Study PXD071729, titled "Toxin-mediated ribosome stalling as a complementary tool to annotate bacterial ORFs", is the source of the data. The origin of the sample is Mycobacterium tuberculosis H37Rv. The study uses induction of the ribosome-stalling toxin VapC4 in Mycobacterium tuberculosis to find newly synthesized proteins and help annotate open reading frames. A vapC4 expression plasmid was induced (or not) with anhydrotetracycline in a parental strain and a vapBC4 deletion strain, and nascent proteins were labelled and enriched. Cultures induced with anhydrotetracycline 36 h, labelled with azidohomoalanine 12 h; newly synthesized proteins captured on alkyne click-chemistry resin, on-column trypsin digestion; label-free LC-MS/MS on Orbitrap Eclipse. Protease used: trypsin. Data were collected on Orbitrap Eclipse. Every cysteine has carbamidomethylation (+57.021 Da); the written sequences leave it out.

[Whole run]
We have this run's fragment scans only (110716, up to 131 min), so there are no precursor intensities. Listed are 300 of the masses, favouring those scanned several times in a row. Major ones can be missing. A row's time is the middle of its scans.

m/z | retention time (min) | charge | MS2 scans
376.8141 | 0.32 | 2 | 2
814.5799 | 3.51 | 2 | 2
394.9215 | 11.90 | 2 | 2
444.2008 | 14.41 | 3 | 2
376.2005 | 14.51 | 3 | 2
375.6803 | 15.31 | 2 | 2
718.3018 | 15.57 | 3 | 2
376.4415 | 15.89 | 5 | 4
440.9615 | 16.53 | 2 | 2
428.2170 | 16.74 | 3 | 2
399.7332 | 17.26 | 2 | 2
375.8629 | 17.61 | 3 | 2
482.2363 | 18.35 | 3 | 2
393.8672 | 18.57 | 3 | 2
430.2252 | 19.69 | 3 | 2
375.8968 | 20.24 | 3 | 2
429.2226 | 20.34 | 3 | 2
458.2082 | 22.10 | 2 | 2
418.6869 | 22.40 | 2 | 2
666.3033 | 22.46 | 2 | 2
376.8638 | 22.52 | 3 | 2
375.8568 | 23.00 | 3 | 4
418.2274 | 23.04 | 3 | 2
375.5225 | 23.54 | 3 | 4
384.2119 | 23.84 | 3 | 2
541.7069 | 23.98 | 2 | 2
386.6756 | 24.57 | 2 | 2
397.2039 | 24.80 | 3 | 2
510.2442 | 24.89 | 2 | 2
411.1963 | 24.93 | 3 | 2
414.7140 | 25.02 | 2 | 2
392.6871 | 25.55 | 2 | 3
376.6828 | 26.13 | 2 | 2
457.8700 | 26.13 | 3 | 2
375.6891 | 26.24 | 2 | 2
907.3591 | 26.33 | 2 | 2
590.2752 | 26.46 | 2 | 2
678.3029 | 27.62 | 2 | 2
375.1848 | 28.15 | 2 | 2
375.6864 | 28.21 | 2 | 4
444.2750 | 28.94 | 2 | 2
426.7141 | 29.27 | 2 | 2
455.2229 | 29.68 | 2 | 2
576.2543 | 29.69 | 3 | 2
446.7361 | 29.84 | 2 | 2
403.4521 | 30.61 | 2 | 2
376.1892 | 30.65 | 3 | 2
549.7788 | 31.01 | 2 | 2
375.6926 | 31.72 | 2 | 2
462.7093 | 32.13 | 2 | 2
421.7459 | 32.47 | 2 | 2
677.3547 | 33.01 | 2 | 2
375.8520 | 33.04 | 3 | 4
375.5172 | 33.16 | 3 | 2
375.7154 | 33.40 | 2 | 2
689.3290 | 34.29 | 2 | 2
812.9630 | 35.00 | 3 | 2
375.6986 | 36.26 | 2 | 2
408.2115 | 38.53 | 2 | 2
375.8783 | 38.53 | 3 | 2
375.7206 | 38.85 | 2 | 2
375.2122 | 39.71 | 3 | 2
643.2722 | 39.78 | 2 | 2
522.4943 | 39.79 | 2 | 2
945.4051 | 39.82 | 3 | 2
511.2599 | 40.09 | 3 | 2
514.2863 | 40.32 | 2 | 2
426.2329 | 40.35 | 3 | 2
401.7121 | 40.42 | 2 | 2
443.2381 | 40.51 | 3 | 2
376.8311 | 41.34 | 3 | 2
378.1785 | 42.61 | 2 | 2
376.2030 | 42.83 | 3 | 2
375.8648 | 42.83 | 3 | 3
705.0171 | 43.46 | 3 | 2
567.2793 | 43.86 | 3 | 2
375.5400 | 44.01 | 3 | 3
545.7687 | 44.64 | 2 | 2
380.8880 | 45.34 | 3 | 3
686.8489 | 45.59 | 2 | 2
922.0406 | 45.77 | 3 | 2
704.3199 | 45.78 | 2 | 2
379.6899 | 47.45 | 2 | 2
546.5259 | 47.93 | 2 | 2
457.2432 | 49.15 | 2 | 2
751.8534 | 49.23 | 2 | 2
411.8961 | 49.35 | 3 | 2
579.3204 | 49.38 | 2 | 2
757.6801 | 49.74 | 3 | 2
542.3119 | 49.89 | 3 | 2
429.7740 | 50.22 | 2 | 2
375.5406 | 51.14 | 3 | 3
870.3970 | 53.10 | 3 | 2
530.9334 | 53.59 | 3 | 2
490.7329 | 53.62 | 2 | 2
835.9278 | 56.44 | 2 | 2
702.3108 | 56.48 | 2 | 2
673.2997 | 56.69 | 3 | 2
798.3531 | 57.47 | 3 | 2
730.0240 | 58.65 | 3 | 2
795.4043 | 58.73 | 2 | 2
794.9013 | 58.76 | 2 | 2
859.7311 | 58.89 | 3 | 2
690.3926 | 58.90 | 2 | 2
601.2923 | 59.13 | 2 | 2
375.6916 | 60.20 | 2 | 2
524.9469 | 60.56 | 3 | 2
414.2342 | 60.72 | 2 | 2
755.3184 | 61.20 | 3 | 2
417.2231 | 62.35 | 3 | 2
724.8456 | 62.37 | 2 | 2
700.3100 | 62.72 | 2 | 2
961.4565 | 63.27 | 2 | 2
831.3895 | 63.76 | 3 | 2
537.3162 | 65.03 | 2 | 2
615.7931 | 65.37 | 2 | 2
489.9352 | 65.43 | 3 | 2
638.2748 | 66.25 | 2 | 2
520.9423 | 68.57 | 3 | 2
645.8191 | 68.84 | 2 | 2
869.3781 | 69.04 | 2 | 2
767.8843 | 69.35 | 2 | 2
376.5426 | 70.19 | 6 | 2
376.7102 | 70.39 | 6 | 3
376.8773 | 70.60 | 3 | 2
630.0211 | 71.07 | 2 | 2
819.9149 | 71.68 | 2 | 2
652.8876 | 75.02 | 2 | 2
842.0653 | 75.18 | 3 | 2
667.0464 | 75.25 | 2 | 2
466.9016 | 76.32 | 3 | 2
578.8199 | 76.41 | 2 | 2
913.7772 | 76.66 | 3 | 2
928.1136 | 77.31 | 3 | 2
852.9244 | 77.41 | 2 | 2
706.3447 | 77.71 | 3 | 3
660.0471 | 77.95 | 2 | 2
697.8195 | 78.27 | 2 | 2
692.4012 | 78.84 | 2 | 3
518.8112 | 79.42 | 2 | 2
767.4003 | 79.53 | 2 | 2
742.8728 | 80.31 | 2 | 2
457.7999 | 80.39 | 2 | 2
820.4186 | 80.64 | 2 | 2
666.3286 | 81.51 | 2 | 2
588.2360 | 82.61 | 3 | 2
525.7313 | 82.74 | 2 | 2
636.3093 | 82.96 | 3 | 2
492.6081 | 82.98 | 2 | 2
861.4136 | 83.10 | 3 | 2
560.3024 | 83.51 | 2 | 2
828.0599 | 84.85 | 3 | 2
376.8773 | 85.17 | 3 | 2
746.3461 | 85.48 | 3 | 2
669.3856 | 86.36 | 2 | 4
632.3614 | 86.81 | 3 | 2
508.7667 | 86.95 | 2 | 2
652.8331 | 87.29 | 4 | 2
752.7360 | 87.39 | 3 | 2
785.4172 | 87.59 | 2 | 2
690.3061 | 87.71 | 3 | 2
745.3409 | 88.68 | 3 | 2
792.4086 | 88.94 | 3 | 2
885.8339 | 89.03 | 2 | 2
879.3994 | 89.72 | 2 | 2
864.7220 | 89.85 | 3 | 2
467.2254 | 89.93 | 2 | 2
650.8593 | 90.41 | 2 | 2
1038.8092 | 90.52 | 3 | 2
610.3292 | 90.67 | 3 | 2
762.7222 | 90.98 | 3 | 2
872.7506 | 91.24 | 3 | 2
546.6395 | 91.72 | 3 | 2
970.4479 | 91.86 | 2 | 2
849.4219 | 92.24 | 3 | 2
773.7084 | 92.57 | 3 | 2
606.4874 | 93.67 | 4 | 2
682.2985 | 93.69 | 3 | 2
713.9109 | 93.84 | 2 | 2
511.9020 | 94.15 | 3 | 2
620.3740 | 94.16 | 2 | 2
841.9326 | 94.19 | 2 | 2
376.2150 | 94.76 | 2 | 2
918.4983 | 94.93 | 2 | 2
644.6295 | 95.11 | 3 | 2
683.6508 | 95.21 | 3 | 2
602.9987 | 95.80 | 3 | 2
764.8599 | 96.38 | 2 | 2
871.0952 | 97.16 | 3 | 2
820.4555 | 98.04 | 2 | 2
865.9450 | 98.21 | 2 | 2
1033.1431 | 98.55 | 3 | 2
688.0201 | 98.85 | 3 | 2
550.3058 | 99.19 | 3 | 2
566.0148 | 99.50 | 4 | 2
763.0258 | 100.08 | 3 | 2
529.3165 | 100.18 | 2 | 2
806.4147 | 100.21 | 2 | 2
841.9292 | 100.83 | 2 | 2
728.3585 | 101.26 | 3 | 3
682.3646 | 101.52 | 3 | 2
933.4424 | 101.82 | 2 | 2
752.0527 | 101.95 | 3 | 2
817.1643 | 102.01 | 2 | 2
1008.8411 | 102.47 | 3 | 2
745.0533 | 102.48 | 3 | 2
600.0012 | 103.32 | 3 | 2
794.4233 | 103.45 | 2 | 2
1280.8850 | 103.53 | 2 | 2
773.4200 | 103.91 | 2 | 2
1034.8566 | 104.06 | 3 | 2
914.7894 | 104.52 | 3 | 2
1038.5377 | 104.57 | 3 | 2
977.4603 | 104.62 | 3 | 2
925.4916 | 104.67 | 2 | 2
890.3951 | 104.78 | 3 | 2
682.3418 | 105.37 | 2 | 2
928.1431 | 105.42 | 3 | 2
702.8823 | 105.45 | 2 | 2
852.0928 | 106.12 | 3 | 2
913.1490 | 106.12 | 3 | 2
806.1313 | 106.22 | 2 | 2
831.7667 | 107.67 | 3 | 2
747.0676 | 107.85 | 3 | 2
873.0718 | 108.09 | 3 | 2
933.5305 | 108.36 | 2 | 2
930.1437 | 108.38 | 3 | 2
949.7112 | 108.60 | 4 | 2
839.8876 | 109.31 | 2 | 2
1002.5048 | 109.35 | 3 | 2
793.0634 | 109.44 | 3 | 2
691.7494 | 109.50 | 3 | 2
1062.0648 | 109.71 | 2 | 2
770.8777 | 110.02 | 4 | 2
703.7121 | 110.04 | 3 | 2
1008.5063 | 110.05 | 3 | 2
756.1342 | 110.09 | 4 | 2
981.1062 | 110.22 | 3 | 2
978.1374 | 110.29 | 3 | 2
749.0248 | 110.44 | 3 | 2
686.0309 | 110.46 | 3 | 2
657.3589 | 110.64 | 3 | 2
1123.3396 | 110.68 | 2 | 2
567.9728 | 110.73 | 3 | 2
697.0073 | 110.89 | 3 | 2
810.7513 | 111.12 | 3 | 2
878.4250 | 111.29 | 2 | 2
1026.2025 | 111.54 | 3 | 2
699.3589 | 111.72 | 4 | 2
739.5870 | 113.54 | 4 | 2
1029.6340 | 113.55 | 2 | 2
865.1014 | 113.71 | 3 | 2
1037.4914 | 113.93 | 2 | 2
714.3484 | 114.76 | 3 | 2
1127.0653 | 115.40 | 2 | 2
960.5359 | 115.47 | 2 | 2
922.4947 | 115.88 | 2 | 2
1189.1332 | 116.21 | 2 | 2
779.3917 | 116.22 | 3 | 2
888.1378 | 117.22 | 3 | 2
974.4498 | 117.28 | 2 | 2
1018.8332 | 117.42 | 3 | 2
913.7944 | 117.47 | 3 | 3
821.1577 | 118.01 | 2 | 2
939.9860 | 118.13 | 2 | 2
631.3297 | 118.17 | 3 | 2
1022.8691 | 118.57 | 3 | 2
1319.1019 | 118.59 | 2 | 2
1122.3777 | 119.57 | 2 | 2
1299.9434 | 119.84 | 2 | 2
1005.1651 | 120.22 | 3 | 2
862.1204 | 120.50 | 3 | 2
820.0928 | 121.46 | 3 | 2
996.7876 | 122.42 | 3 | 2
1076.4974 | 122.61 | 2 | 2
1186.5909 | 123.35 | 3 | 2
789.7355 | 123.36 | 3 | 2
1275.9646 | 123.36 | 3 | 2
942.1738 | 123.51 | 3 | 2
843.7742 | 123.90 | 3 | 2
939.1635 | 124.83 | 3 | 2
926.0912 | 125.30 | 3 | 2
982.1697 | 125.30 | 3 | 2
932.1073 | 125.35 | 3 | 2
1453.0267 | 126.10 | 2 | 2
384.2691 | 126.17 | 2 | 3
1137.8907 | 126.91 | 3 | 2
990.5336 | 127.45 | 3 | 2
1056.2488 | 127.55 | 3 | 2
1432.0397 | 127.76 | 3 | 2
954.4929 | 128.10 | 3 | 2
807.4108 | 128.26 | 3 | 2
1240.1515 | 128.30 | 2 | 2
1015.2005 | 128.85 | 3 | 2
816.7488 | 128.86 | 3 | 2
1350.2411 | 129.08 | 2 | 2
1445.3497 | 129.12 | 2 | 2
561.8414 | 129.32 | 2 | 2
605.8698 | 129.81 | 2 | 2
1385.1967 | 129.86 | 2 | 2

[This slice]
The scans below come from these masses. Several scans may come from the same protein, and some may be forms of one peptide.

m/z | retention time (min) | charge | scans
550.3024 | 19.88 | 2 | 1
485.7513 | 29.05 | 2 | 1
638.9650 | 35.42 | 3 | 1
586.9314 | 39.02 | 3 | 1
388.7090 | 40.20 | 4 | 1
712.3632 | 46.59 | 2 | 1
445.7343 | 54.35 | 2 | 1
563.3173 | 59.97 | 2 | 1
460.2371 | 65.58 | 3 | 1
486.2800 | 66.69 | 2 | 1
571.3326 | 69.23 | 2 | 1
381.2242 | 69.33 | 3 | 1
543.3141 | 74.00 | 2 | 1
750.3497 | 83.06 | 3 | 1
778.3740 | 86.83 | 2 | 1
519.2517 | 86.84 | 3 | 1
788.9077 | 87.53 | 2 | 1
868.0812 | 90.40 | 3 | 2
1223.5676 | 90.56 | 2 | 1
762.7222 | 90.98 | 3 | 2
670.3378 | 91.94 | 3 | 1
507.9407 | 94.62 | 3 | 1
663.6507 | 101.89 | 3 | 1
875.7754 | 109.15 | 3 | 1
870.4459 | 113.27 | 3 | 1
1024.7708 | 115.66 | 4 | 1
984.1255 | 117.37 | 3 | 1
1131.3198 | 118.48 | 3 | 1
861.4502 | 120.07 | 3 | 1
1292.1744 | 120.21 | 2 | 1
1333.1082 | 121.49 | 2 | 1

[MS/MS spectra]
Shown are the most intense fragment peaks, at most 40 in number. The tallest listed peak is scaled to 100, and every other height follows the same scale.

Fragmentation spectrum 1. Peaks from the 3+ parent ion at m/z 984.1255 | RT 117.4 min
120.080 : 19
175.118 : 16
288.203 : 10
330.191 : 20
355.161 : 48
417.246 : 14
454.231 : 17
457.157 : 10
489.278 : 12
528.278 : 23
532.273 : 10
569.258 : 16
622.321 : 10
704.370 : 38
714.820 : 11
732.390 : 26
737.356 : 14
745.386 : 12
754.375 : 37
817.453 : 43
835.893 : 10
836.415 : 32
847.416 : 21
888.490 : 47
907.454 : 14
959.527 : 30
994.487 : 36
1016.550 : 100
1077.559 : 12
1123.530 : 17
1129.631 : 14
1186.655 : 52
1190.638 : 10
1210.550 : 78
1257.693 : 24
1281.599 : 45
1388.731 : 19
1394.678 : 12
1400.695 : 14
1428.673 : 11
Marked peaks: y1+ at 175.118, y2+ at 288.203, y3+ at 417.246, y4+ at 532.273, y6+ at 732.390, y7+ at 847.416, y8+ at 994.487, y9+ at 1123.530, y10+ at 1210.550, y11+ at 1281.599, y12+ at 1394.678, b4+ at 528.278, b6+ at 754.375, b12++ at 714.820, b6-NH3+ at 737.356, internal-EPDD at 457.157, imm F at 120.080
Proposed peptide: ERELPEPDDEFAQLASEFDSIDELR [99%]
Source protein: Trigger factor (tig, P9WG55)
Likely interfering peptide: VDPAADPAVAGLLGCGVMAGLGAAINTGGVTR, 3+, precursor 984.51. Ions: b5+ at 454.231, y5+ at 489.278, b6+ at 569.258, y7+ at 704.370, y8+ at 817.453, b9+ at 836.415, y9+ at 888.490, b10+ at 907.454, y10+ at 959.527, y11+ at 1016.550, b12+ at 1077.559, y12+ at 1129.631, y13+ at 1186.655, b13+ at 1190.638, y14+ at 1257.693, y15+ at 1388.731

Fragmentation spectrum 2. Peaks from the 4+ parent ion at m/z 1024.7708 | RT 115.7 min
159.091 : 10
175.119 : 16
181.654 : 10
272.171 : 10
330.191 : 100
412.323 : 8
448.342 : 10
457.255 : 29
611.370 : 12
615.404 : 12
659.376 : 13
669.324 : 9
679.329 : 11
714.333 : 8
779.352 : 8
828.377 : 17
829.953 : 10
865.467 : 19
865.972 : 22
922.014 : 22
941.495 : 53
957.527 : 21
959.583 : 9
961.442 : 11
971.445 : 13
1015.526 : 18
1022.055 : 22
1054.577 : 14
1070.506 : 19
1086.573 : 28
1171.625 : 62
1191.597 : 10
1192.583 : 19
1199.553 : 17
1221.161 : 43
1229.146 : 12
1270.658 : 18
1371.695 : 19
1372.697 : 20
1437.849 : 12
Marked peaks: y1+ at 175.119, y8+ at 959.583, y15++ at 829.953, y16++ at 865.467, y17++ at 922.014, y18++ at 957.527, y19++ at 1022.055, y20++ at 1086.573, y22++ at 1171.625, y23++ at 1221.161, b6+ at 714.333, b8+ at 971.445, b9+ at 1070.506, b10+ at 1199.553, b15++ at 828.377, imm W at 159.091, y16++ M+1 at 865.972
Proposed peptide: AYGWHVQEVEGGENVVGIEEAIANAQAVTDRPSFIALR [90%]
Source protein: Transketolase (tkt, P9WG25)
Likely interfering peptide: WETFLTSELPGWLQANR, 2+, precursor 1024.51. Ions: y8+ at 941.495, y9+ at 1054.577, y11+ at 1270.658, y12+ at 1371.695

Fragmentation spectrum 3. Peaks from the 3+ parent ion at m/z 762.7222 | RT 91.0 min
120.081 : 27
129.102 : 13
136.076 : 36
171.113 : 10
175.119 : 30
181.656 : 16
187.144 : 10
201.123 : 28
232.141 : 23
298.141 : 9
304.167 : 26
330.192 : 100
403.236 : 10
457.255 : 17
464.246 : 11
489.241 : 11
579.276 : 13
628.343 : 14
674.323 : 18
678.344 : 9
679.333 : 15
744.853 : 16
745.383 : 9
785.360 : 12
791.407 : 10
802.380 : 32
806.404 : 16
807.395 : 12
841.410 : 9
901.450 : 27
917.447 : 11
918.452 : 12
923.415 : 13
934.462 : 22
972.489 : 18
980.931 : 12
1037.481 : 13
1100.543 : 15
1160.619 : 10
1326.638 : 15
Marked peaks: y1+ at 175.119, y2+ at 232.141, y5+ at 489.241, y7+ at 674.323, y8+ at 802.380, y9+ at 901.450, y10+ at 972.489, y12+ at 1100.543, y14+ at 1326.638, b3+ at 304.167, b4+ at 403.236, y8-NH3+ at 785.360, y18-H2O++ at 841.410, a2+ at 129.102, imm F at 120.081
Proposed peptide: GVFVLAATSNPEGAAVQNAAADGR [90%]
Source protein: Orotidine 5'-phosphate decarboxylase (pyrF, P9WIU3)

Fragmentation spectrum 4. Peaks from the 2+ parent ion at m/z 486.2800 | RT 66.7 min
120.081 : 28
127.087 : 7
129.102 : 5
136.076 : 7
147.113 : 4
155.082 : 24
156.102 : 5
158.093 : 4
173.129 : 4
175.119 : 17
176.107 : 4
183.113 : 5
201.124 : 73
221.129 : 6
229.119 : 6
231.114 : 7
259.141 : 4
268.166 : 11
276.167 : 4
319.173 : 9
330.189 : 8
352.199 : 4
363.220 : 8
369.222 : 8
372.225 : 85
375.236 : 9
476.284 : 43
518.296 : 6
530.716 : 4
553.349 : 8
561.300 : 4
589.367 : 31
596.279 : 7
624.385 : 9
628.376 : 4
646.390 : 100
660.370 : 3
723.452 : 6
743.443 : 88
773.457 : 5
Marked peaks: y1+ at 175.119, y2+ at 276.167, y3+ at 375.236, y4+ at 476.284, y5+ at 589.367, y6+ at 646.390, y7+ at 743.443, y7++ at 372.225, b2+ at 229.119, y1-NH3+ at 158.093, y2-NH3+ at 259.141, y6-H2O+ at 628.376, y7-H2O++ at 363.220, a2+ at 201.124, internal-PG-CO at 127.087, internal-PG at 155.082, internal-IPG at 268.166
Proposed peptide: DIPGLTVTR [99%]
Source protein: Recombination protein RecR (recR, P9WHI3)

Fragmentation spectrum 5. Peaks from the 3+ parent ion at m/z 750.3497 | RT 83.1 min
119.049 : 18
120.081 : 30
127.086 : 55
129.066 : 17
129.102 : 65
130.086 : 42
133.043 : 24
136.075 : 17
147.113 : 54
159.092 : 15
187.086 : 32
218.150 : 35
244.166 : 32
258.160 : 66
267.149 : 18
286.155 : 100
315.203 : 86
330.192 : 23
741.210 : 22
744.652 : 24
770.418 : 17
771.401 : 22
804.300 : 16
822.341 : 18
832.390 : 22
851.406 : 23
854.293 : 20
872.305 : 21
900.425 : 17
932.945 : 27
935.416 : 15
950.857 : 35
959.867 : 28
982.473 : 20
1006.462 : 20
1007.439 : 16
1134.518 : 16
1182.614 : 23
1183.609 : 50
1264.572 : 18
Marked peaks: y7+ at 822.341, y8+ at 935.416, y9+ at 1006.462, imm C(cam) at 133.043
Proposed peptide: NQISIEDDTNIALCEDTAAR [60%]
Source protein: Transketolase (tkt, P9WG25), if the peptide is right

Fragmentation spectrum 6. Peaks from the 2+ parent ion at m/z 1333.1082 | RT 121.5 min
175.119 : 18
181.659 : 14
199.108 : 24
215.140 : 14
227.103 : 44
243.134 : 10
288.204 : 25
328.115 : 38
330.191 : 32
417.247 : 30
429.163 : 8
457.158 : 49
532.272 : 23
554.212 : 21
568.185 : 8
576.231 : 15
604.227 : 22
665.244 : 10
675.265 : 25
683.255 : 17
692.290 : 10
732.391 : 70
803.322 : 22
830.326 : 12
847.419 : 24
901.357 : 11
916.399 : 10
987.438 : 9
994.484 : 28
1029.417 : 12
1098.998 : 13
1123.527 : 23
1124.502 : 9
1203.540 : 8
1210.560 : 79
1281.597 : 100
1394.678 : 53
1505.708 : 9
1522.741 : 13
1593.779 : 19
Relative to scan 1, this peptide measures about 285.15 Da lighter. The peaks in common include that scan's y4+, y6+, y7+, y8+, y9+, y10+, y11+ and y12+.
Marked peaks: y1+ at 175.119, y2+ at 288.204, y3+ at 417.247, y4+ at 532.272, y6+ at 732.391, y7+ at 847.419, y8+ at 994.484, y9+ at 1123.527, y10+ at 1210.560, y11+ at 1281.597, y12+ at 1394.678, y13+ at 1522.741, y14+ at 1593.779, y19++ at 1098.998, b2+ at 243.134, y13-NH3+ at 1505.708, y21-NH3++ at 1203.540, a2+ at 215.140, internal-PE-CO at 199.108, internal-PE at 227.103, internal-PDD at 328.115, internal-EPDD at 457.158, internal-PEPDD at 554.212, internal-PDDEF at 604.227, internal-PDDEFA at 675.265, internal-PEPDDE at 683.255
Proposed peptide: ELPEPDDEFAQLASEFDSIDELR [99%]
Source protein: Trigger factor (tig, P9WG55)

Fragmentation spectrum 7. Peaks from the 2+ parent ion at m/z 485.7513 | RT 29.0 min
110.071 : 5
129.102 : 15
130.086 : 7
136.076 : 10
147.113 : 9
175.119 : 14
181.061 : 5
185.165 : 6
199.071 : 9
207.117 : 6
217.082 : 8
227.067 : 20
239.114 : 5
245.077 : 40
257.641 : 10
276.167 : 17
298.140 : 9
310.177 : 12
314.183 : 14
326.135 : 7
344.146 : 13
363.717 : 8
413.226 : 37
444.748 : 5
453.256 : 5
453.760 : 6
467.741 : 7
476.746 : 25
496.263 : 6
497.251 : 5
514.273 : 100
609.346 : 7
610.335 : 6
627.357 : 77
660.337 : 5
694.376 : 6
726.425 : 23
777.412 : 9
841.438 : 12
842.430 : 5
Marked peaks: y1+ at 175.119, y2+ at 276.167, y3+ at 413.226, y4+ at 514.273, y4++ at 257.641, y5+ at 627.357, y5++ at 314.183, y6+ at 726.425, y6++ at 363.717, b2+ at 245.077, b3+ at 344.146, y4-H2O+ at 496.263, y4-NH3+ at 497.251, y5-H2O+ at 609.346, y5-NH3+ at 610.335, b2-H2O+ at 227.067, b3-H2O+ at 326.135, a2+ at 217.082, precursor-H2O++ at 476.746, internal-TH at 239.114, imm H at 110.071
Proposed peptide: EDVLTHTR [99%]
Source protein: Transketolase (tkt, P9WG25)

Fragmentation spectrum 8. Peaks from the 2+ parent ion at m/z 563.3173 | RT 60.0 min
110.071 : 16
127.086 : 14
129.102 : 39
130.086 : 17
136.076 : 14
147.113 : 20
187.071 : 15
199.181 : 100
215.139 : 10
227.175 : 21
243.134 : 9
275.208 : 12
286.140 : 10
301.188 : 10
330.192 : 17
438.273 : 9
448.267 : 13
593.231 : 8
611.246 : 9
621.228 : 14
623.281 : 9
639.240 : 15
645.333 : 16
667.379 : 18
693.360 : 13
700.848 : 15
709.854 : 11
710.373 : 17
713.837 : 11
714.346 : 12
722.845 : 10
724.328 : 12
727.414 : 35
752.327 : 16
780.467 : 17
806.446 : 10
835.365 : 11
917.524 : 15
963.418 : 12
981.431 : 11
Marked peaks: y7+ at 727.414, b2+ at 187.071, b3+ at 286.140, y7-NH3+ at 710.373
Proposed peptide: DAVLPPTVSAR [90%]
Source protein: Transketolase (tkt, P9WG25)

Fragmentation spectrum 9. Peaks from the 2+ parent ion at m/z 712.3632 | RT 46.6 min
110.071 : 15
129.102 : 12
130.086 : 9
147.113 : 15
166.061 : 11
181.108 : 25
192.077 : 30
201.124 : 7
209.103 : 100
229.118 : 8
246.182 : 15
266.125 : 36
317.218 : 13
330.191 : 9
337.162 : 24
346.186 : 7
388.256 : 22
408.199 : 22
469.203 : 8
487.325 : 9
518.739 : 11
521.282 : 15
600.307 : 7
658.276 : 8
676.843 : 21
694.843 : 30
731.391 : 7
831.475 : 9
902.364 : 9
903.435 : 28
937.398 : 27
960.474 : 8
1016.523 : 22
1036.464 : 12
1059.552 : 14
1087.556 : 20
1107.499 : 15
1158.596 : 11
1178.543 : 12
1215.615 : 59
Marked peaks: y1+ at 147.113, y2+ at 246.182, y3+ at 317.218, y4+ at 388.256, y5+ at 487.325, y7+ at 731.391, y9+ at 903.435, y10+ at 1016.523, y11+ at 1087.556, y12+ at 1158.596, y13+ at 1215.615, y14++ at 676.843, b2+ at 209.103, b3+ at 266.125, b4+ at 337.162, b5+ at 408.199, b6+ at 521.282, b10+ at 937.398, b10++ at 469.203, b11+ at 1036.464, b11++ at 518.739, b12+ at 1107.499, b13+ at 1178.543, y1-H2O+ at 129.102, y1-NH3+ at 130.086, a2+ at 181.108, internal-EV-CO at 201.124, internal-EV at 229.118, imm H at 110.071
Proposed peptide: AHGAALGDDEVAAVK [99%]
Source protein: Transketolase (tkt, P9WG25)

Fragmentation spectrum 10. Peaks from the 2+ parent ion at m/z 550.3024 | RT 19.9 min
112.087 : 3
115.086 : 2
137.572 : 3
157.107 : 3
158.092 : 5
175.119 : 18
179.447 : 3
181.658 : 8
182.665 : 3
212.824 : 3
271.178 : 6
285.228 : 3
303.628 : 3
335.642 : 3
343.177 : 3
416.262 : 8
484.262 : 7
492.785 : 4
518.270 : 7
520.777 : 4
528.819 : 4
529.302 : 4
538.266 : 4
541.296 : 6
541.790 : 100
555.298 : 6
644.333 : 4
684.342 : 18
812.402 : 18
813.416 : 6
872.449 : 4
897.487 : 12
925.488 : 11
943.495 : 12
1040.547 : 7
Marked peaks: y1+ at 175.119, y3+ at 416.262, y7+ at 872.449, y8+ at 943.495, b4+ at 484.262, b5+ at 555.298, b6+ at 684.342, b7+ at 812.402, b8+ at 925.488, y1-H2O+ at 157.107, y1-NH3+ at 158.092, y2-NH3+ at 271.178, a8+ at 897.487, precursor-H2O++ at 541.296, precursor-NH3++ at 541.790, imm R-NH3 at 112.087
Proposed peptide: RAQQAEQIR [99%]
Source protein: Trigger factor (tig, P9WG55)

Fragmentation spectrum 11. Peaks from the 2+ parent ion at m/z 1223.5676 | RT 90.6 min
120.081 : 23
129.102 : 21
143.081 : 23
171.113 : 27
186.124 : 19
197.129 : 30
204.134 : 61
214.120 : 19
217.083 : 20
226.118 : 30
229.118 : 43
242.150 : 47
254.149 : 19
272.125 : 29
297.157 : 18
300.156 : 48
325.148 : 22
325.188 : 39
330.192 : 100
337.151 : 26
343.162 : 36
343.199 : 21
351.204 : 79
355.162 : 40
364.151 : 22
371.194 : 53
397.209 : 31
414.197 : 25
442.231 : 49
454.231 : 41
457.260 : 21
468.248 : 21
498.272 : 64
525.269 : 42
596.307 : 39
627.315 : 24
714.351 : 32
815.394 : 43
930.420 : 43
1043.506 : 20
Marked peaks: y2+ at 204.134, y3+ at 351.204, y4+ at 498.272, y5+ at 627.315, y6+ at 714.351, y7+ at 815.394, y8+ at 930.420, y9+ at 1043.506, b2+ at 143.081, b3+ at 242.150, b4+ at 371.194, b5+ at 442.231, y1-H2O+ at 129.102, y2-H2O+ at 186.124, b7-H2O+ at 596.307, a4+ at 343.199, internal-AV at 171.113, internal-TD at 217.083, internal-VE at 229.118, internal-EAA at 272.125, internal-AVE at 300.156, internal-SEF at 364.151, imm F at 120.081
Proposed peptide: AAVEAATVTDSDGNTIDTSEFFGK [99%]
Source protein: Trigger factor (tig, P9WG55)

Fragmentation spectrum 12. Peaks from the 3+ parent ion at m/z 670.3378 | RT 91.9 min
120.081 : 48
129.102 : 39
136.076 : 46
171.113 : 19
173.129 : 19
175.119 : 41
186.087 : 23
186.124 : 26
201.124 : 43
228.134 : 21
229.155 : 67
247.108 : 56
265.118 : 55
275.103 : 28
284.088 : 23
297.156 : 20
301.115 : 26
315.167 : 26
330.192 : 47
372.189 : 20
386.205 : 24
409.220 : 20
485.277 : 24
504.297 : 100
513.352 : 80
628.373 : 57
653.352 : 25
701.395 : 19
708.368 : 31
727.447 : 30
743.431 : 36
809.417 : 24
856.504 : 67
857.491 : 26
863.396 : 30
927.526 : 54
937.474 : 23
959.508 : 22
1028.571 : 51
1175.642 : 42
Marked peaks: y4+ at 513.352, y5+ at 628.373, y6+ at 727.447, y8+ at 927.526, y9+ at 1028.571, y10+ at 1175.642, y1-H2O+ at 129.102, b2-H2O+ at 275.103, a2+ at 265.118, internal-GQD at 301.115, imm F at 120.081, imm Y at 136.076
Proposed peptide: EYGQDLQFTAEVDIRPK [90%]
Source protein: Trigger factor (tig, P9WG55)

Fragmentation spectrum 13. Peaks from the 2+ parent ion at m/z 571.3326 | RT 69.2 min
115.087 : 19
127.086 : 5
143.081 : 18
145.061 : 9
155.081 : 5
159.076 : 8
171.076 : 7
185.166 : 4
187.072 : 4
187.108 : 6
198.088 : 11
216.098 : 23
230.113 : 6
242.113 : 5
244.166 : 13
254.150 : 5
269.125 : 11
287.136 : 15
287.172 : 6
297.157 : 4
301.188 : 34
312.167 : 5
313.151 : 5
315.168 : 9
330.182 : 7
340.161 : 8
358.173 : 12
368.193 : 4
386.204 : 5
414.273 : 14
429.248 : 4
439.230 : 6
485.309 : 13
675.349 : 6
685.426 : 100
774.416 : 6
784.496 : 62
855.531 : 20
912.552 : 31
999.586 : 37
Marked peaks: y2+ at 244.166, y3+ at 301.188, y4+ at 414.273, y5+ at 485.309, y7+ at 685.426, y8+ at 784.496, y9+ at 855.531, y10+ at 912.552, y11+ at 999.586, b2+ at 143.081, b3+ at 230.113, b4+ at 287.136, b5+ at 358.173, b4-H2O+ at 269.125, b5-H2O+ at 340.161, b6-H2O+ at 439.230, a2+ at 115.087, internal-GP-CO at 127.086, internal-SG at 145.061, internal-GP at 155.081, internal-AS at 159.076, internal-ASG-H2O at 198.088, internal-ASG at 216.098, internal-SGAV at 315.168
Proposed peptide: AASGAVLSALGPK [99%]
Source protein: Transketolase (tkt, P9WG25)

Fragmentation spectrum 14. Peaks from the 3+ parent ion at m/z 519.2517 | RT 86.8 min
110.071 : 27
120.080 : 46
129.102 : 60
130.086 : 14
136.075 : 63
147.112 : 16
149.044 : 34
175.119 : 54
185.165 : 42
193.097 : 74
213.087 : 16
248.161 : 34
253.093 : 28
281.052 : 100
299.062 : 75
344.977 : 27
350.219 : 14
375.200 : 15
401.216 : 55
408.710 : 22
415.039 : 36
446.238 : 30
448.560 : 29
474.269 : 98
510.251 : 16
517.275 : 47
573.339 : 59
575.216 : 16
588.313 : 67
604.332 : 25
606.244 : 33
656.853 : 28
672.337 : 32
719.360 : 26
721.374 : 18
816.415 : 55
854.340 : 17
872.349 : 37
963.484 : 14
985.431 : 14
Marked peaks: y1+ at 175.119, y3+ at 375.200, y4+ at 446.238, y5+ at 517.275, y6+ at 588.313, imm F at 120.080, imm Y at 136.075
Proposed peptide: EYGFTAEAVAAAAER [90%]
Source protein: Transketolase (tkt, P9WG25)
Likely interfering peptide: VLHDKFPDLNETK, 3+, precursor 519.28. Ions: y1+ at 147.112, y2+ at 248.161, b3+ at 350.219, y5+ at 604.332, y6+ at 719.360, y7+ at 816.415, y8+ at 963.484

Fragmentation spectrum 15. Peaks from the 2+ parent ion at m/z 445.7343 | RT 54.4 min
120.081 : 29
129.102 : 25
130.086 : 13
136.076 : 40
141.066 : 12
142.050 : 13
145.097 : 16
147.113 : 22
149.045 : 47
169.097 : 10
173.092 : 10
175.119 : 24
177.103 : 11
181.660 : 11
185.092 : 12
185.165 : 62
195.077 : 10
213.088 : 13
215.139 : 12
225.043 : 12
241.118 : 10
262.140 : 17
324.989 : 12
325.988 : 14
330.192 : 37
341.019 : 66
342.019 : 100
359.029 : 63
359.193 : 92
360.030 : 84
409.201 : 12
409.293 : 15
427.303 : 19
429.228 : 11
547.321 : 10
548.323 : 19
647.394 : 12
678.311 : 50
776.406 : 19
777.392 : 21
Marked peaks: y1+ at 147.113, y2+ at 262.140, y3+ at 359.193, y6+ at 678.311, y1-H2O+ at 129.102, y1-NH3+ at 130.086, a2+ at 185.165, imm F at 120.081
Proposed peptide: IVGFDPDK [99%]
Source protein: Transketolase (tkt, P9WG25)

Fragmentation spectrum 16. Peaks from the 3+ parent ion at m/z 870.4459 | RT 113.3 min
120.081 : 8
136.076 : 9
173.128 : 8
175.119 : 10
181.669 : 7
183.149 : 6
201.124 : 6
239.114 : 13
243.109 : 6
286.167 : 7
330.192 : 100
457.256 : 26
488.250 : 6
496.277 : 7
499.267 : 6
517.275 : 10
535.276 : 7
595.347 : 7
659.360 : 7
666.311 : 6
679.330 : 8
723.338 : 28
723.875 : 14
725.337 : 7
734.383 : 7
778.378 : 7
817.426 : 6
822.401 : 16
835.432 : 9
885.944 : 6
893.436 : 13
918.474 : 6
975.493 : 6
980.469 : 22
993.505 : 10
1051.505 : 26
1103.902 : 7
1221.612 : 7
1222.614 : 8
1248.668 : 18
Marked peaks: y1+ at 175.119, y5+ at 535.276, y6+ at 666.311, y7+ at 723.338, y8+ at 822.401, y9+ at 893.436, y10+ at 980.469, y11+ at 1051.505, y13+ at 1221.612, b2+ at 239.114, b7+ at 734.383, b8+ at 835.432, b10+ at 993.505, b8-H2O+ at 817.426, b9-H2O+ at 918.474, b10-H2O+ at 975.493, b10-H2O++ at 488.250, internal-GQG at 243.109, internal-PGVEI at 496.277, y13+ M+1 at 1222.614
Proposed peptide: HTPGVEITTGPLGQGLASAVGMAMASR [99%]
Source protein: Transketolase (tkt, P9WG25)

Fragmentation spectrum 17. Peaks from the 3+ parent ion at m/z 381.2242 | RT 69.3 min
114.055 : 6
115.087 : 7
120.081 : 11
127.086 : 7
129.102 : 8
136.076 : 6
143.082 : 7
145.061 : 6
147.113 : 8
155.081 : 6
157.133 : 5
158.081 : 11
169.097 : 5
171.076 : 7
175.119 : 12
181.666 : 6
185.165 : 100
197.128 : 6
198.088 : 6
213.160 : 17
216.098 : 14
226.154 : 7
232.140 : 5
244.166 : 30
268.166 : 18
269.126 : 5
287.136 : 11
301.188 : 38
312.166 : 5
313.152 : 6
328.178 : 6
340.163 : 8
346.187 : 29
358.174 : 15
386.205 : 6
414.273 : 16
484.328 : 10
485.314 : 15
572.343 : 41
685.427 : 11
Same neutral mass as scan 13, at another charge and at about the same time. Recurring here: scan 13's b2+, b4+, b5+, y2+, y3+, y4+, y5+ and y7+.
Marked peaks: y1+ at 147.113, y2+ at 244.166, y3+ at 301.188, y4+ at 414.273, y5+ at 485.314, y6+ at 572.343, y7+ at 685.427, b2+ at 143.082, b4+ at 287.136, b5+ at 358.174, y1-H2O+ at 129.102, y2-H2O+ at 226.154, b4-H2O+ at 269.126, b5-H2O+ at 340.163, a2+ at 115.087, internal-ASG-H2O at 198.088, internal-ASG at 216.098, internal-LGP at 268.166
Proposed peptide: AASGAVLSALGPK [99%]
Source protein: Transketolase (tkt, P9WG25)

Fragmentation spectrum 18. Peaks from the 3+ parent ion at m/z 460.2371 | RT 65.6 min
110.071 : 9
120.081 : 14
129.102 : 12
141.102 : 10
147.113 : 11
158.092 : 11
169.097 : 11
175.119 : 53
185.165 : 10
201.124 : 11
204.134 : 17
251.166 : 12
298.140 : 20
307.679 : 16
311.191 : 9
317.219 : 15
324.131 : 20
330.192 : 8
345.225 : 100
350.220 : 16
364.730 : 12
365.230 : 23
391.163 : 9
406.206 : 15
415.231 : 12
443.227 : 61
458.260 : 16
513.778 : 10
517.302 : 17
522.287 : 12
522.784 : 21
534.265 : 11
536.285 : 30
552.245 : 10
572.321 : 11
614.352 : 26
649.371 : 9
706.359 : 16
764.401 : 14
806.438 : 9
Marked peaks: y1+ at 175.119, y4+ at 406.206, y5+ at 534.265, b3+ at 391.163, y1-NH3+ at 158.092, imm F at 120.081
Proposed peptide: FNELLVEQGSSR [90%]
Source protein: Trigger factor (tig, P9WG55)
Likely interfering peptide: VIHADIDPAEIGK, 3+, precursor 459.92. Ions: y1+ at 147.113, y2+ at 204.134, y3+ at 317.219, b3+ at 350.220, b5+ at 536.285, y6+ at 614.352, b6+ at 649.371

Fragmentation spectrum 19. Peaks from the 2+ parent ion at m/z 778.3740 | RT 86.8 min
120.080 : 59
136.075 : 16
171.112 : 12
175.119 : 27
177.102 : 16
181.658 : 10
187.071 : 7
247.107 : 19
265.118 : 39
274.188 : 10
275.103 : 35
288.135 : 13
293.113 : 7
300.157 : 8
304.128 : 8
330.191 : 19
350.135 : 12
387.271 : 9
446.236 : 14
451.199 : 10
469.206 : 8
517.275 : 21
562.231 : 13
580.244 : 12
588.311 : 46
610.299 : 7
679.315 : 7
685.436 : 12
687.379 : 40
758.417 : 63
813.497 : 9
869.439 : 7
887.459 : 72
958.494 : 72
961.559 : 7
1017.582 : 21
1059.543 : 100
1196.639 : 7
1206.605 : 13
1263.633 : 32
The same neutral mass as scan 14, at another charge and at about the same time. Recurring here: scan 14's y1+, y4+, y5+ and y6+.
Marked peaks: y1+ at 175.119, y4+ at 446.236, y5+ at 517.275, y6+ at 588.311, y7+ at 687.379, y8+ at 758.417, y9+ at 887.459, y10+ at 958.494, y11+ at 1059.543, y12+ at 1206.605, y13+ at 1263.633, b2+ at 293.113, b3+ at 350.135, b2-H2O+ at 275.103, b5-H2O+ at 580.244, a2+ at 265.118, internal-AV at 171.112, internal-EAV at 300.157, internal-YGFT at 469.206, imm F at 120.080, imm Y at 136.075
Proposed peptide: EYGFTAEAVAAAAER [99%]
Source protein: Transketolase (tkt, P9WG25)

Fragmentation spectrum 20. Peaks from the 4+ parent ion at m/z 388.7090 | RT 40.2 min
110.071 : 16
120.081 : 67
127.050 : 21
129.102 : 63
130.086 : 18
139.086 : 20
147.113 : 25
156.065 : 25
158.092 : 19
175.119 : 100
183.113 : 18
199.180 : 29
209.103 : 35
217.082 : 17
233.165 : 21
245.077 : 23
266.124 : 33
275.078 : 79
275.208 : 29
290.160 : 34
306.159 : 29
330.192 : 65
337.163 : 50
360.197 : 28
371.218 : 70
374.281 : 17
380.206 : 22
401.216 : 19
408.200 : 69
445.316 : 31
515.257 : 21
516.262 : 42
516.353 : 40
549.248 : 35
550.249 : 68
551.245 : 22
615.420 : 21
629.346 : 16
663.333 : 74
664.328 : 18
Relative to scan 9, the neutral mass is about 128.10 Da heavier. Recurring here: that scan's b2+, b3+, b4+, b5+ and y1+. Shifted by that mass: that scan's y2+ to 374.281 (y3+ here), y3+ to 445.316 (y4+ here), y4+ to 516.353 (y5+ here), y5+ to 615.420 (y6+ here).
Marked peaks: y1+ at 147.113, y2+ at 275.208, y3+ at 374.281, y4+ at 445.316, y5+ at 516.353, y6+ at 615.420, b2+ at 209.103, b3+ at 266.124, b4+ at 337.163, b5+ at 408.200, y1-H2O+ at 129.102, y1-NH3+ at 130.086, a5+ at 380.206, imm H at 110.071
Proposed peptide: AHGAALGDDEVAAVKK [99%]
Source protein: Transketolase (tkt, P9WG25)

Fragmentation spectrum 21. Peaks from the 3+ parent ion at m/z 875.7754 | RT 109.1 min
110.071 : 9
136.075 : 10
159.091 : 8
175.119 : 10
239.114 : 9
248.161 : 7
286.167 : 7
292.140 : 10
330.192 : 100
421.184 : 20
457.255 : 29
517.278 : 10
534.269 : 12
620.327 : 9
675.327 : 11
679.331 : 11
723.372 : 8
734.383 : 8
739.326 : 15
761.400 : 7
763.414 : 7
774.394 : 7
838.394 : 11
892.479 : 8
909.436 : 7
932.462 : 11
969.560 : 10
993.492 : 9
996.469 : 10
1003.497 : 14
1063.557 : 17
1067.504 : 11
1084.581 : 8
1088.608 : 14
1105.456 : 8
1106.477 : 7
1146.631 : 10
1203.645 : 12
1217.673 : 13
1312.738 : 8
Marked peaks: y1+ at 175.119, y7+ at 739.326, y8+ at 838.394, y9+ at 909.436, y10+ at 996.469, y11+ at 1067.504, b2+ at 239.114, b7+ at 734.383, b10+ at 993.492, b12+ at 1203.645, b15++ at 723.372, y7-CH4SO+ at 675.327, y8-CH4SO+ at 774.394, y10-CH4SO+ at 932.462, y11-CH4SO+ at 1003.497, imm H at 110.071
Proposed peptide: HTPGVEITTGPLGQGLASAVGMAM(ox)ASR [45%] or HTPGVEITTGPLGQGLASAVGM(ox)AMASR [40%]
These differ only in where the modification sits.
Source protein: Transketolase (tkt, P9WG25)

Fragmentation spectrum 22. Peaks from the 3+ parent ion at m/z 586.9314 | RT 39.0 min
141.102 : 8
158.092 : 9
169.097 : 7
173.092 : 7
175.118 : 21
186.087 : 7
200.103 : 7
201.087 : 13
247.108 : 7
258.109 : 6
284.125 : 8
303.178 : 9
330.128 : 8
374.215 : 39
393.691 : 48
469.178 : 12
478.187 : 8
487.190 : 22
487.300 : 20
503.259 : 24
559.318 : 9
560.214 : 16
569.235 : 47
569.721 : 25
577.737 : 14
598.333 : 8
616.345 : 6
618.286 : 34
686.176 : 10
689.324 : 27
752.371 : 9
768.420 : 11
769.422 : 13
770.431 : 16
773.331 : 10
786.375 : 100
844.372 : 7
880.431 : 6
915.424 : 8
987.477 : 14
Marked peaks: y1+ at 175.118, y4+ at 374.215, y5+ at 503.259, y6+ at 618.286, y7+ at 689.324, y8+ at 786.375, y8++ at 393.691, y9+ at 915.424, b8+ at 773.331, b9+ at 844.372, y1-NH3+ at 158.092, b2-H2O+ at 169.097, internal-EA-CO at 173.092, internal-GAA at 200.103, internal-EA at 201.087, internal-AGE at 258.109, internal-PAD at 284.125, internal-EAE at 330.128
Proposed peptide: VSAGEAEEAEPADEGAAR [90%]
Source protein: Trigger factor (tig, P9WG55)

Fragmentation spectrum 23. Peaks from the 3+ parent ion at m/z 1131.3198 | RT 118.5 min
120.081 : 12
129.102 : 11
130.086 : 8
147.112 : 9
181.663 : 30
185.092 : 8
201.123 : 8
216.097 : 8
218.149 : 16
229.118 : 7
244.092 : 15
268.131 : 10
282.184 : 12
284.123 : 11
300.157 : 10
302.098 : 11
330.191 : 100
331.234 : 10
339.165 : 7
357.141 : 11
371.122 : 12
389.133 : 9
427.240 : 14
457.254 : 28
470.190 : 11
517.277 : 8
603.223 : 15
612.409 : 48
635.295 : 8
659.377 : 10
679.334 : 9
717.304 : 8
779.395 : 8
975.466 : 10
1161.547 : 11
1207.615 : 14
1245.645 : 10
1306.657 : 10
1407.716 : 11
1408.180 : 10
Marked peaks: nothing assigned
Proposed peptide: no peptide assigned

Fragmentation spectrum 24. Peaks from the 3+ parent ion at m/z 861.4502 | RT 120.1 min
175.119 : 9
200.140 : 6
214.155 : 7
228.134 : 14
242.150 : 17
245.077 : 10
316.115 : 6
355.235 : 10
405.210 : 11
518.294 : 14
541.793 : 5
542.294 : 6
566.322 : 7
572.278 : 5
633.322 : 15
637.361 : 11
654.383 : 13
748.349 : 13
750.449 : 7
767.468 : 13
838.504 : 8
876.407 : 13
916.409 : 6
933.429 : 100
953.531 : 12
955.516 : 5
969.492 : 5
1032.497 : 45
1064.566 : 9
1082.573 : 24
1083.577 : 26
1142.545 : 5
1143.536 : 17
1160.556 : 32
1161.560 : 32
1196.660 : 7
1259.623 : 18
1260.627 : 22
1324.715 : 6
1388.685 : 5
Marked peaks: y1+ at 175.119, y3+ at 405.210, y4+ at 518.294, y5+ at 633.322, y6+ at 748.349, y7+ at 876.407, y8+ at 933.429, y9+ at 1032.497, y10+ at 1160.556, y11+ at 1259.623, b2+ at 242.150, b3+ at 355.235, b6+ at 654.383, b7+ at 767.468, b8+ at 838.504, b9+ at 953.531, b10+ at 1082.573, y8-NH3+ at 916.409, y10-H2O+ at 1142.545, y10-NH3+ at 1143.536, b5-NH3+ at 566.322, b6-NH3+ at 637.361, b10-H2O+ at 1064.566, a2+ at 214.155, internal-QV-CO at 200.140, internal-QV at 228.134, internal-DE at 245.077, internal-ADE at 316.115, b10+ M+1 at 1083.577, y10+ M+1 at 1161.560, y11+ M+1 at 1260.627
Proposed peptide: QLLLDALADELQVQVGQDDLTER [99%]
Source protein: Trigger factor (tig, P9WG55)

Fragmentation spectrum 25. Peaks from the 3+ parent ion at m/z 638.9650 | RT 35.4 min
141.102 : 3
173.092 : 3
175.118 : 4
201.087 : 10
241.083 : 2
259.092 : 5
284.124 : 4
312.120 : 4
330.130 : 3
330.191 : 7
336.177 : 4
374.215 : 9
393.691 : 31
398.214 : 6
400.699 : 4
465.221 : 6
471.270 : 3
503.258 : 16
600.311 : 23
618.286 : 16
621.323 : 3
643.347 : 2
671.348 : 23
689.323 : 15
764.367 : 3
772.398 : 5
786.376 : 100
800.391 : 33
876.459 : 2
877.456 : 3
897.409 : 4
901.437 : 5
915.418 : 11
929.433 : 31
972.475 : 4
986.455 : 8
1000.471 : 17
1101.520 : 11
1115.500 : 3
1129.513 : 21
Against scan 22, the neutral mass is about 156.10 Da heavier. Shared peaks include that scan's y1+, y4+, y5+, y6+, y7+, y8+, y8++ and y9+. Moved by the same mass: that scan's b8+ to 929.433 (b9+ here), b9+ to 1000.471 (b10+ here).
Marked peaks: y1+ at 175.118, y4+ at 374.215, y5+ at 503.258, y6+ at 618.286, y7+ at 689.323, y8+ at 786.376, y8++ at 393.691, y9+ at 915.418, y10+ at 986.455, y11+ at 1115.500, b5+ at 471.270, b6+ at 600.311, b7+ at 671.348, b7++ at 336.177, b8+ at 800.391, b8++ at 400.699, b9+ at 929.433, b9++ at 465.221, b10+ at 1000.471, b11+ at 1129.513, y9-H2O+ at 897.409, a8+ at 772.398, a9+ at 901.437, a10+ at 972.475, a11+ at 1101.520, internal-EA-CO at 173.092, internal-EA at 201.087, internal-EE-H2O at 241.083, internal-EE at 259.092, internal-PAD at 284.124, internal-EAE-H2O at 312.120, internal-EAE at 330.130
Proposed peptide: RVSAGEAEEAEPADEGAAR [99%]
Source protein: Trigger factor (tig, P9WG55)

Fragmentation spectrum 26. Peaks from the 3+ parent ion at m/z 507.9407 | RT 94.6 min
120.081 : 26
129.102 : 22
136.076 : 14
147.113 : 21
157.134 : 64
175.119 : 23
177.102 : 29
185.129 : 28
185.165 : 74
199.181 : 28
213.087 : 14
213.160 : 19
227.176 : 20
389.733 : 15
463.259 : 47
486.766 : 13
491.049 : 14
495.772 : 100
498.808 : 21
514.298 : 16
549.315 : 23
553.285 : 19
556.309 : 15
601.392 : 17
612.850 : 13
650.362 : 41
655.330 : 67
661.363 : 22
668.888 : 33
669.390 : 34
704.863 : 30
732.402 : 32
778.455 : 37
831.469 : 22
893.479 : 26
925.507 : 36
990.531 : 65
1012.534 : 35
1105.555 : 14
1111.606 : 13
Relative to scan 15, this peptide measures about 631.35 Da heavier. Moved by the same mass: scan 15's y1+ to 778.455 (y6+ here), y2+ to 893.479 (y7+ here), y3+ to 990.531 (y8+ here).
Marked peaks: y1+ at 175.119, y4+ at 549.315, y5+ at 650.362, y6+ at 778.455, y6++ at 389.733, y7+ at 893.479, y8+ at 990.531, y8++ at 495.772, y9+ at 1105.555, y9++ at 553.285, y11++ at 655.330, y12++ at 704.863, b2+ at 213.160, y8-H2O++ at 486.766, a2+ at 185.165, internal-DP at 213.087, imm F at 120.081
Proposed peptide: IVGFDPDKTFQVR [99%]
Source protein: Transketolase (tkt, P9WG25)

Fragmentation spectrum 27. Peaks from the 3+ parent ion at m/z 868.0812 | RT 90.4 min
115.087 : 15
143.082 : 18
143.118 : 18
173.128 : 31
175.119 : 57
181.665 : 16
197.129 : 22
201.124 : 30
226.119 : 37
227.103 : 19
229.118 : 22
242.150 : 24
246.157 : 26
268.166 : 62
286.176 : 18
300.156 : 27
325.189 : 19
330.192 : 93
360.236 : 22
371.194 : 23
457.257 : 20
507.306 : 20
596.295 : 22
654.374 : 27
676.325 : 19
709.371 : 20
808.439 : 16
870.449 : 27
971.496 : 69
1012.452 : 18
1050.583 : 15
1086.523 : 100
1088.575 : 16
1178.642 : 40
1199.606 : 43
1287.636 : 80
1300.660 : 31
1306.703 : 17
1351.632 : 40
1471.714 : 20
Compared with scan 11, this peptide measures about 156.10 Da heavier. Recurring here: that scan's b2+, b3+ and b4+. Moved by the same mass: that scan's y2+ to 360.236 (y3+ here), y3+ to 507.306 (y4+ here), y4+ to 654.374 (y5+ here), y6+ to 870.449 (y7+ here), y7+ to 971.496 (y8+ here).
Marked peaks: y1+ at 175.119, y3+ at 360.236, y4+ at 507.306, y5+ at 654.374, y7+ at 870.449, y8+ at 971.496, y9+ at 1086.523, y10+ at 1199.606, y11+ at 1300.660, y13+ at 1471.714, b2+ at 143.082, b3+ at 242.150, b4+ at 371.194, a2+ at 115.087, internal-TV-CO at 173.128, internal-TV at 201.124, internal-VE at 229.118, internal-AVE at 300.156
Proposed peptide: AAVEAATVTDSDGNTIDTSEFFGKR [99%]
Source protein: Trigger factor (tig, P9WG55)

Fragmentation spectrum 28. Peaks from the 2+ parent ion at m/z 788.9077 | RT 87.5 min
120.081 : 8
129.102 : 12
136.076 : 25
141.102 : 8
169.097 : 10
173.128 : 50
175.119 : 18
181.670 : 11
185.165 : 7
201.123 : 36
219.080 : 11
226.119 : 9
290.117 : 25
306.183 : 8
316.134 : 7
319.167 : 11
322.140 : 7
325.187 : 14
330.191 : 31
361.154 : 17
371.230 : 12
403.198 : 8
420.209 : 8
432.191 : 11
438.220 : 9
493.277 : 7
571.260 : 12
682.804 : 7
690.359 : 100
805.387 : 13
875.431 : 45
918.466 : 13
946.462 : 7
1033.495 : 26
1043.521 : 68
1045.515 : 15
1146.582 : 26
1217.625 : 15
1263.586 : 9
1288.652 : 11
Marked peaks: y4+ at 420.209, y8+ at 875.431, y8++ at 438.220, y9+ at 946.462, y10+ at 1043.521, b2+ at 201.123, b4+ at 371.230, y1-H2O+ at 129.102, a2+ at 173.128, internal-PNL at 325.187, internal-PAPNL at 493.277, imm Y at 136.076
Proposed peptide: TVIGYPAPNLMDTGK [99%]
Source protein: Transketolase (tkt, P9WG25)
Likely interfering peptide: AAM(ox)AALDIDPAFAER, 2+, precursor 789.39. Ions: y1+ at 175.119, b3+ at 290.117, b4+ at 361.154, b5+ at 432.191, y6+ at 690.359, y7+ at 805.387, y8+ at 918.466, y9+ at 1033.495, y10+ at 1146.582, y11+ at 1217.625, y12+ at 1288.652

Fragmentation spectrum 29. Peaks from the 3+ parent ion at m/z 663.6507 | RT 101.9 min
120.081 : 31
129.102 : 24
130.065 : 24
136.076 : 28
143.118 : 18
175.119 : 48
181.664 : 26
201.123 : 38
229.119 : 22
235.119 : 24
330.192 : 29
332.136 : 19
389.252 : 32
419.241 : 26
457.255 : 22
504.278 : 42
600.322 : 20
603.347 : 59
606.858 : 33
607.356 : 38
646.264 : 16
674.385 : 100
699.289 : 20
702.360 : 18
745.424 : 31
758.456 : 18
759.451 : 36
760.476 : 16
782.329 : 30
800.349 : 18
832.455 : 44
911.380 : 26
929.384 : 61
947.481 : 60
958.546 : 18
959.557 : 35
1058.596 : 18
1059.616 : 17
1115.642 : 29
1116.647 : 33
Marked peaks: y1+ at 175.119, y3+ at 389.252, y4+ at 504.278, y5+ at 603.347, y6+ at 674.385, y7+ at 745.424, y8+ at 832.455, y9+ at 947.481, b2+ at 235.119, b5+ at 699.289, b7+ at 929.384, b3-H2O+ at 332.136, b6-H2O+ at 782.329, b7-H2O+ at 911.380, internal-ID-CO at 201.123, internal-ID at 229.119, imm Y at 136.076
Proposed peptide: HPDYWTEIDSAAVDTIR [99%]
Source protein: Transketolase (tkt, P9WG25)

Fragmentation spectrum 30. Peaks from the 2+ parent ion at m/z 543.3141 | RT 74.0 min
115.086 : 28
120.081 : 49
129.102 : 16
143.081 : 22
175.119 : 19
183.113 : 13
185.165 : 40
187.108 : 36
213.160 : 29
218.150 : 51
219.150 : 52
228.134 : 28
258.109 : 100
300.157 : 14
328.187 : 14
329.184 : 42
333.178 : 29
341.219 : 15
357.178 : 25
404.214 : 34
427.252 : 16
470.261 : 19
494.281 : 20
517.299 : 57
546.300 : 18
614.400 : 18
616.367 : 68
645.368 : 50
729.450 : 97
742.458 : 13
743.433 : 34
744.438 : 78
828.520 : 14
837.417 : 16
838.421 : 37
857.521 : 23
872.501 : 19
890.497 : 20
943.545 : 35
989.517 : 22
Marked peaks: y2+ at 218.150, y3+ at 333.178, y4+ at 404.214, y5+ at 517.299, y6+ at 616.367, y7+ at 729.450, y8+ at 828.520, y9+ at 943.545, b2+ at 143.081, b3+ at 258.109, b4+ at 357.178, b5+ at 470.261, y1-H2O+ at 129.102, a2+ at 115.086, a4+ at 329.184, internal-VL-CO at 185.165, internal-VL at 213.160, internal-LAD at 300.157, internal-DVL at 328.187
Proposed peptide: AADVLVLADAK [99%]
Source protein: Orotidine 5'-phosphate decarboxylase (pyrF, P9WIU3)
Likely interfering peptide: GAVIVVNLSGR, 2+, precursor 542.83. Ions: y1+ at 175.119, b3+ at 228.134, b4+ at 341.219, y5+ at 546.300, y6+ at 645.368, y7+ at 744.438, y8+ at 857.521

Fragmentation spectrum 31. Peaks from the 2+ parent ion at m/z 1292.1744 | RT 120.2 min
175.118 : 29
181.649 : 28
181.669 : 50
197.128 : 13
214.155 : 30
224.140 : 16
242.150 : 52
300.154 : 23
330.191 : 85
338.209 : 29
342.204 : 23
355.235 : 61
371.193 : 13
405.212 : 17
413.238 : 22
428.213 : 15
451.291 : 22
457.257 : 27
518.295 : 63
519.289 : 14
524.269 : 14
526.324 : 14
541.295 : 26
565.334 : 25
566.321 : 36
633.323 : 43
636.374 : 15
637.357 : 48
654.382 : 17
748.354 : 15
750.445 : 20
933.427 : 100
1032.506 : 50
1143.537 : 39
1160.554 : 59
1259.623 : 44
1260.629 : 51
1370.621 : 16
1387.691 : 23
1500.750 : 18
Marked peaks: y1+ at 175.118, y3+ at 405.212, y4+ at 518.295, y5+ at 633.323, y6+ at 748.354, y8+ at 933.427, y9+ at 1032.506, y10+ at 1160.554, y11+ at 1259.623, y12+ at 1387.691, y13+ at 1500.750, b2+ at 242.150, b3+ at 355.235, b6+ at 654.382, y10-NH3+ at 1143.537, b2-H2O+ at 224.140, b3-NH3+ at 338.209, b4-NH3+ at 451.291, b5-H2O+ at 565.334, b5-NH3+ at 566.321, b6-H2O+ at 636.374, b6-NH3+ at 637.357, b7-NH3+ at 750.445, a2+ at 214.155, internal-LDA at 300.154, internal-LLD at 342.204, internal-ELQ at 371.193, internal-LLDA at 413.238, y11+ M+1 at 1260.629
Proposed peptide: QLLLDALADELQVQVGQDDLTER at M+1 [99%]
Source protein: Trigger factor (tig, P9WG55)

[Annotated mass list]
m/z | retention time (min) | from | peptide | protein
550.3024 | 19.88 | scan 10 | RAQQAEQIR | tig
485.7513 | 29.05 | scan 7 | EDVLTHTR | tkt
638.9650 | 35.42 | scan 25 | RVSAGEAEEAEPADEGAAR | tig
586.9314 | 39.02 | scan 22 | VSAGEAEEAEPADEGAAR | tig
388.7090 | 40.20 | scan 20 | AHGAALGDDEVAAVKK | tkt
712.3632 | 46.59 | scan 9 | AHGAALGDDEVAAVK | tkt
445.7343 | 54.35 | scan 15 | IVGFDPDK | tkt
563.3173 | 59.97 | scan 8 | DAVLPPTVSAR | tkt
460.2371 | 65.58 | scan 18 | FNELLVEQGSSR | tig
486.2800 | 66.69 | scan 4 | DIPGLTVTR | recR
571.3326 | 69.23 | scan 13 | AASGAVLSALGPK | tkt
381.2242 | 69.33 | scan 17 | AASGAVLSALGPK | tkt
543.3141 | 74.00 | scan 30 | AADVLVLADAK | pyrF
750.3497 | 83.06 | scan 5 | NQISIEDDTNIALCEDTAAR (uncertain) | tkt, if the peptide is right
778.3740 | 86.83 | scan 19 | EYGFTAEAVAAAAER | tkt
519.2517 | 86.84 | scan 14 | EYGFTAEAVAAAAER | tkt
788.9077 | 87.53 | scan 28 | TVIGYPAPNLMDTGK | tkt
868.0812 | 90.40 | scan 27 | AAVEAATVTDSDGNTIDTSEFFGKR | tig
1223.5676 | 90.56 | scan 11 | AAVEAATVTDSDGNTIDTSEFFGK | tig
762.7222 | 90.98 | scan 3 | GVFVLAATSNPEGAAVQNAAADGR | pyrF
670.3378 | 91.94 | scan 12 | EYGQDLQFTAEVDIRPK | tig
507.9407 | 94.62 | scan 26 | IVGFDPDKTFQVR | tkt
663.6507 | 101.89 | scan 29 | HPDYWTEIDSAAVDTIR | tkt
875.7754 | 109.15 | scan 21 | HTPGVEITTGPLGQGLASAVGMAM(ox)ASR (site uncertain) | tkt
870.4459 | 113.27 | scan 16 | HTPGVEITTGPLGQGLASAVGMAMASR | tkt
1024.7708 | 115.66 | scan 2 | AYGWHVQEVEGGENVVGIEEAIANAQAVTDRPSFIALR | tkt
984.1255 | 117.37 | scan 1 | ERELPEPDDEFAQLASEFDSIDELR | tig
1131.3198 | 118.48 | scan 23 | unlabelled | -
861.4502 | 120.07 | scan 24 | QLLLDALADELQVQVGQDDLTER | tig
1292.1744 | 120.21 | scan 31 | QLLLDALADELQVQVGQDDLTER at M+1 | tig
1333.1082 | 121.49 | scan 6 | ELPEPDDEFAQLASEFDSIDELR | tig

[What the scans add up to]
- Scans 1, 6, 10, 11, 12, 18, 22, 24, 25, 27 and 31: 10 peptides of Trigger factor (tig, P9WG55). These scans cover residues 99-115, 239-263, 275-283, 325-336, 354-376 and 416-458 of its 466 residues.
- Scans 2, 7, 8, 9, 13, 14, 15, 16, 17, 19, 20, 21, 26, 28 and 29: 12 peptides of Transketolase (tkt, P9WG25). These scans cover residues 15-31, 124-150, 229-318, 379-391, 633-643 and 682-696 of its 700 residues. Scan 5 may belong here too.
- Scans 3 and 30: 2 peptides of Orotidine 5'-phosphate decarboxylase (pyrF, P9WIU3). These scans cover residues 85-95 and 145-168 of its 274 residues.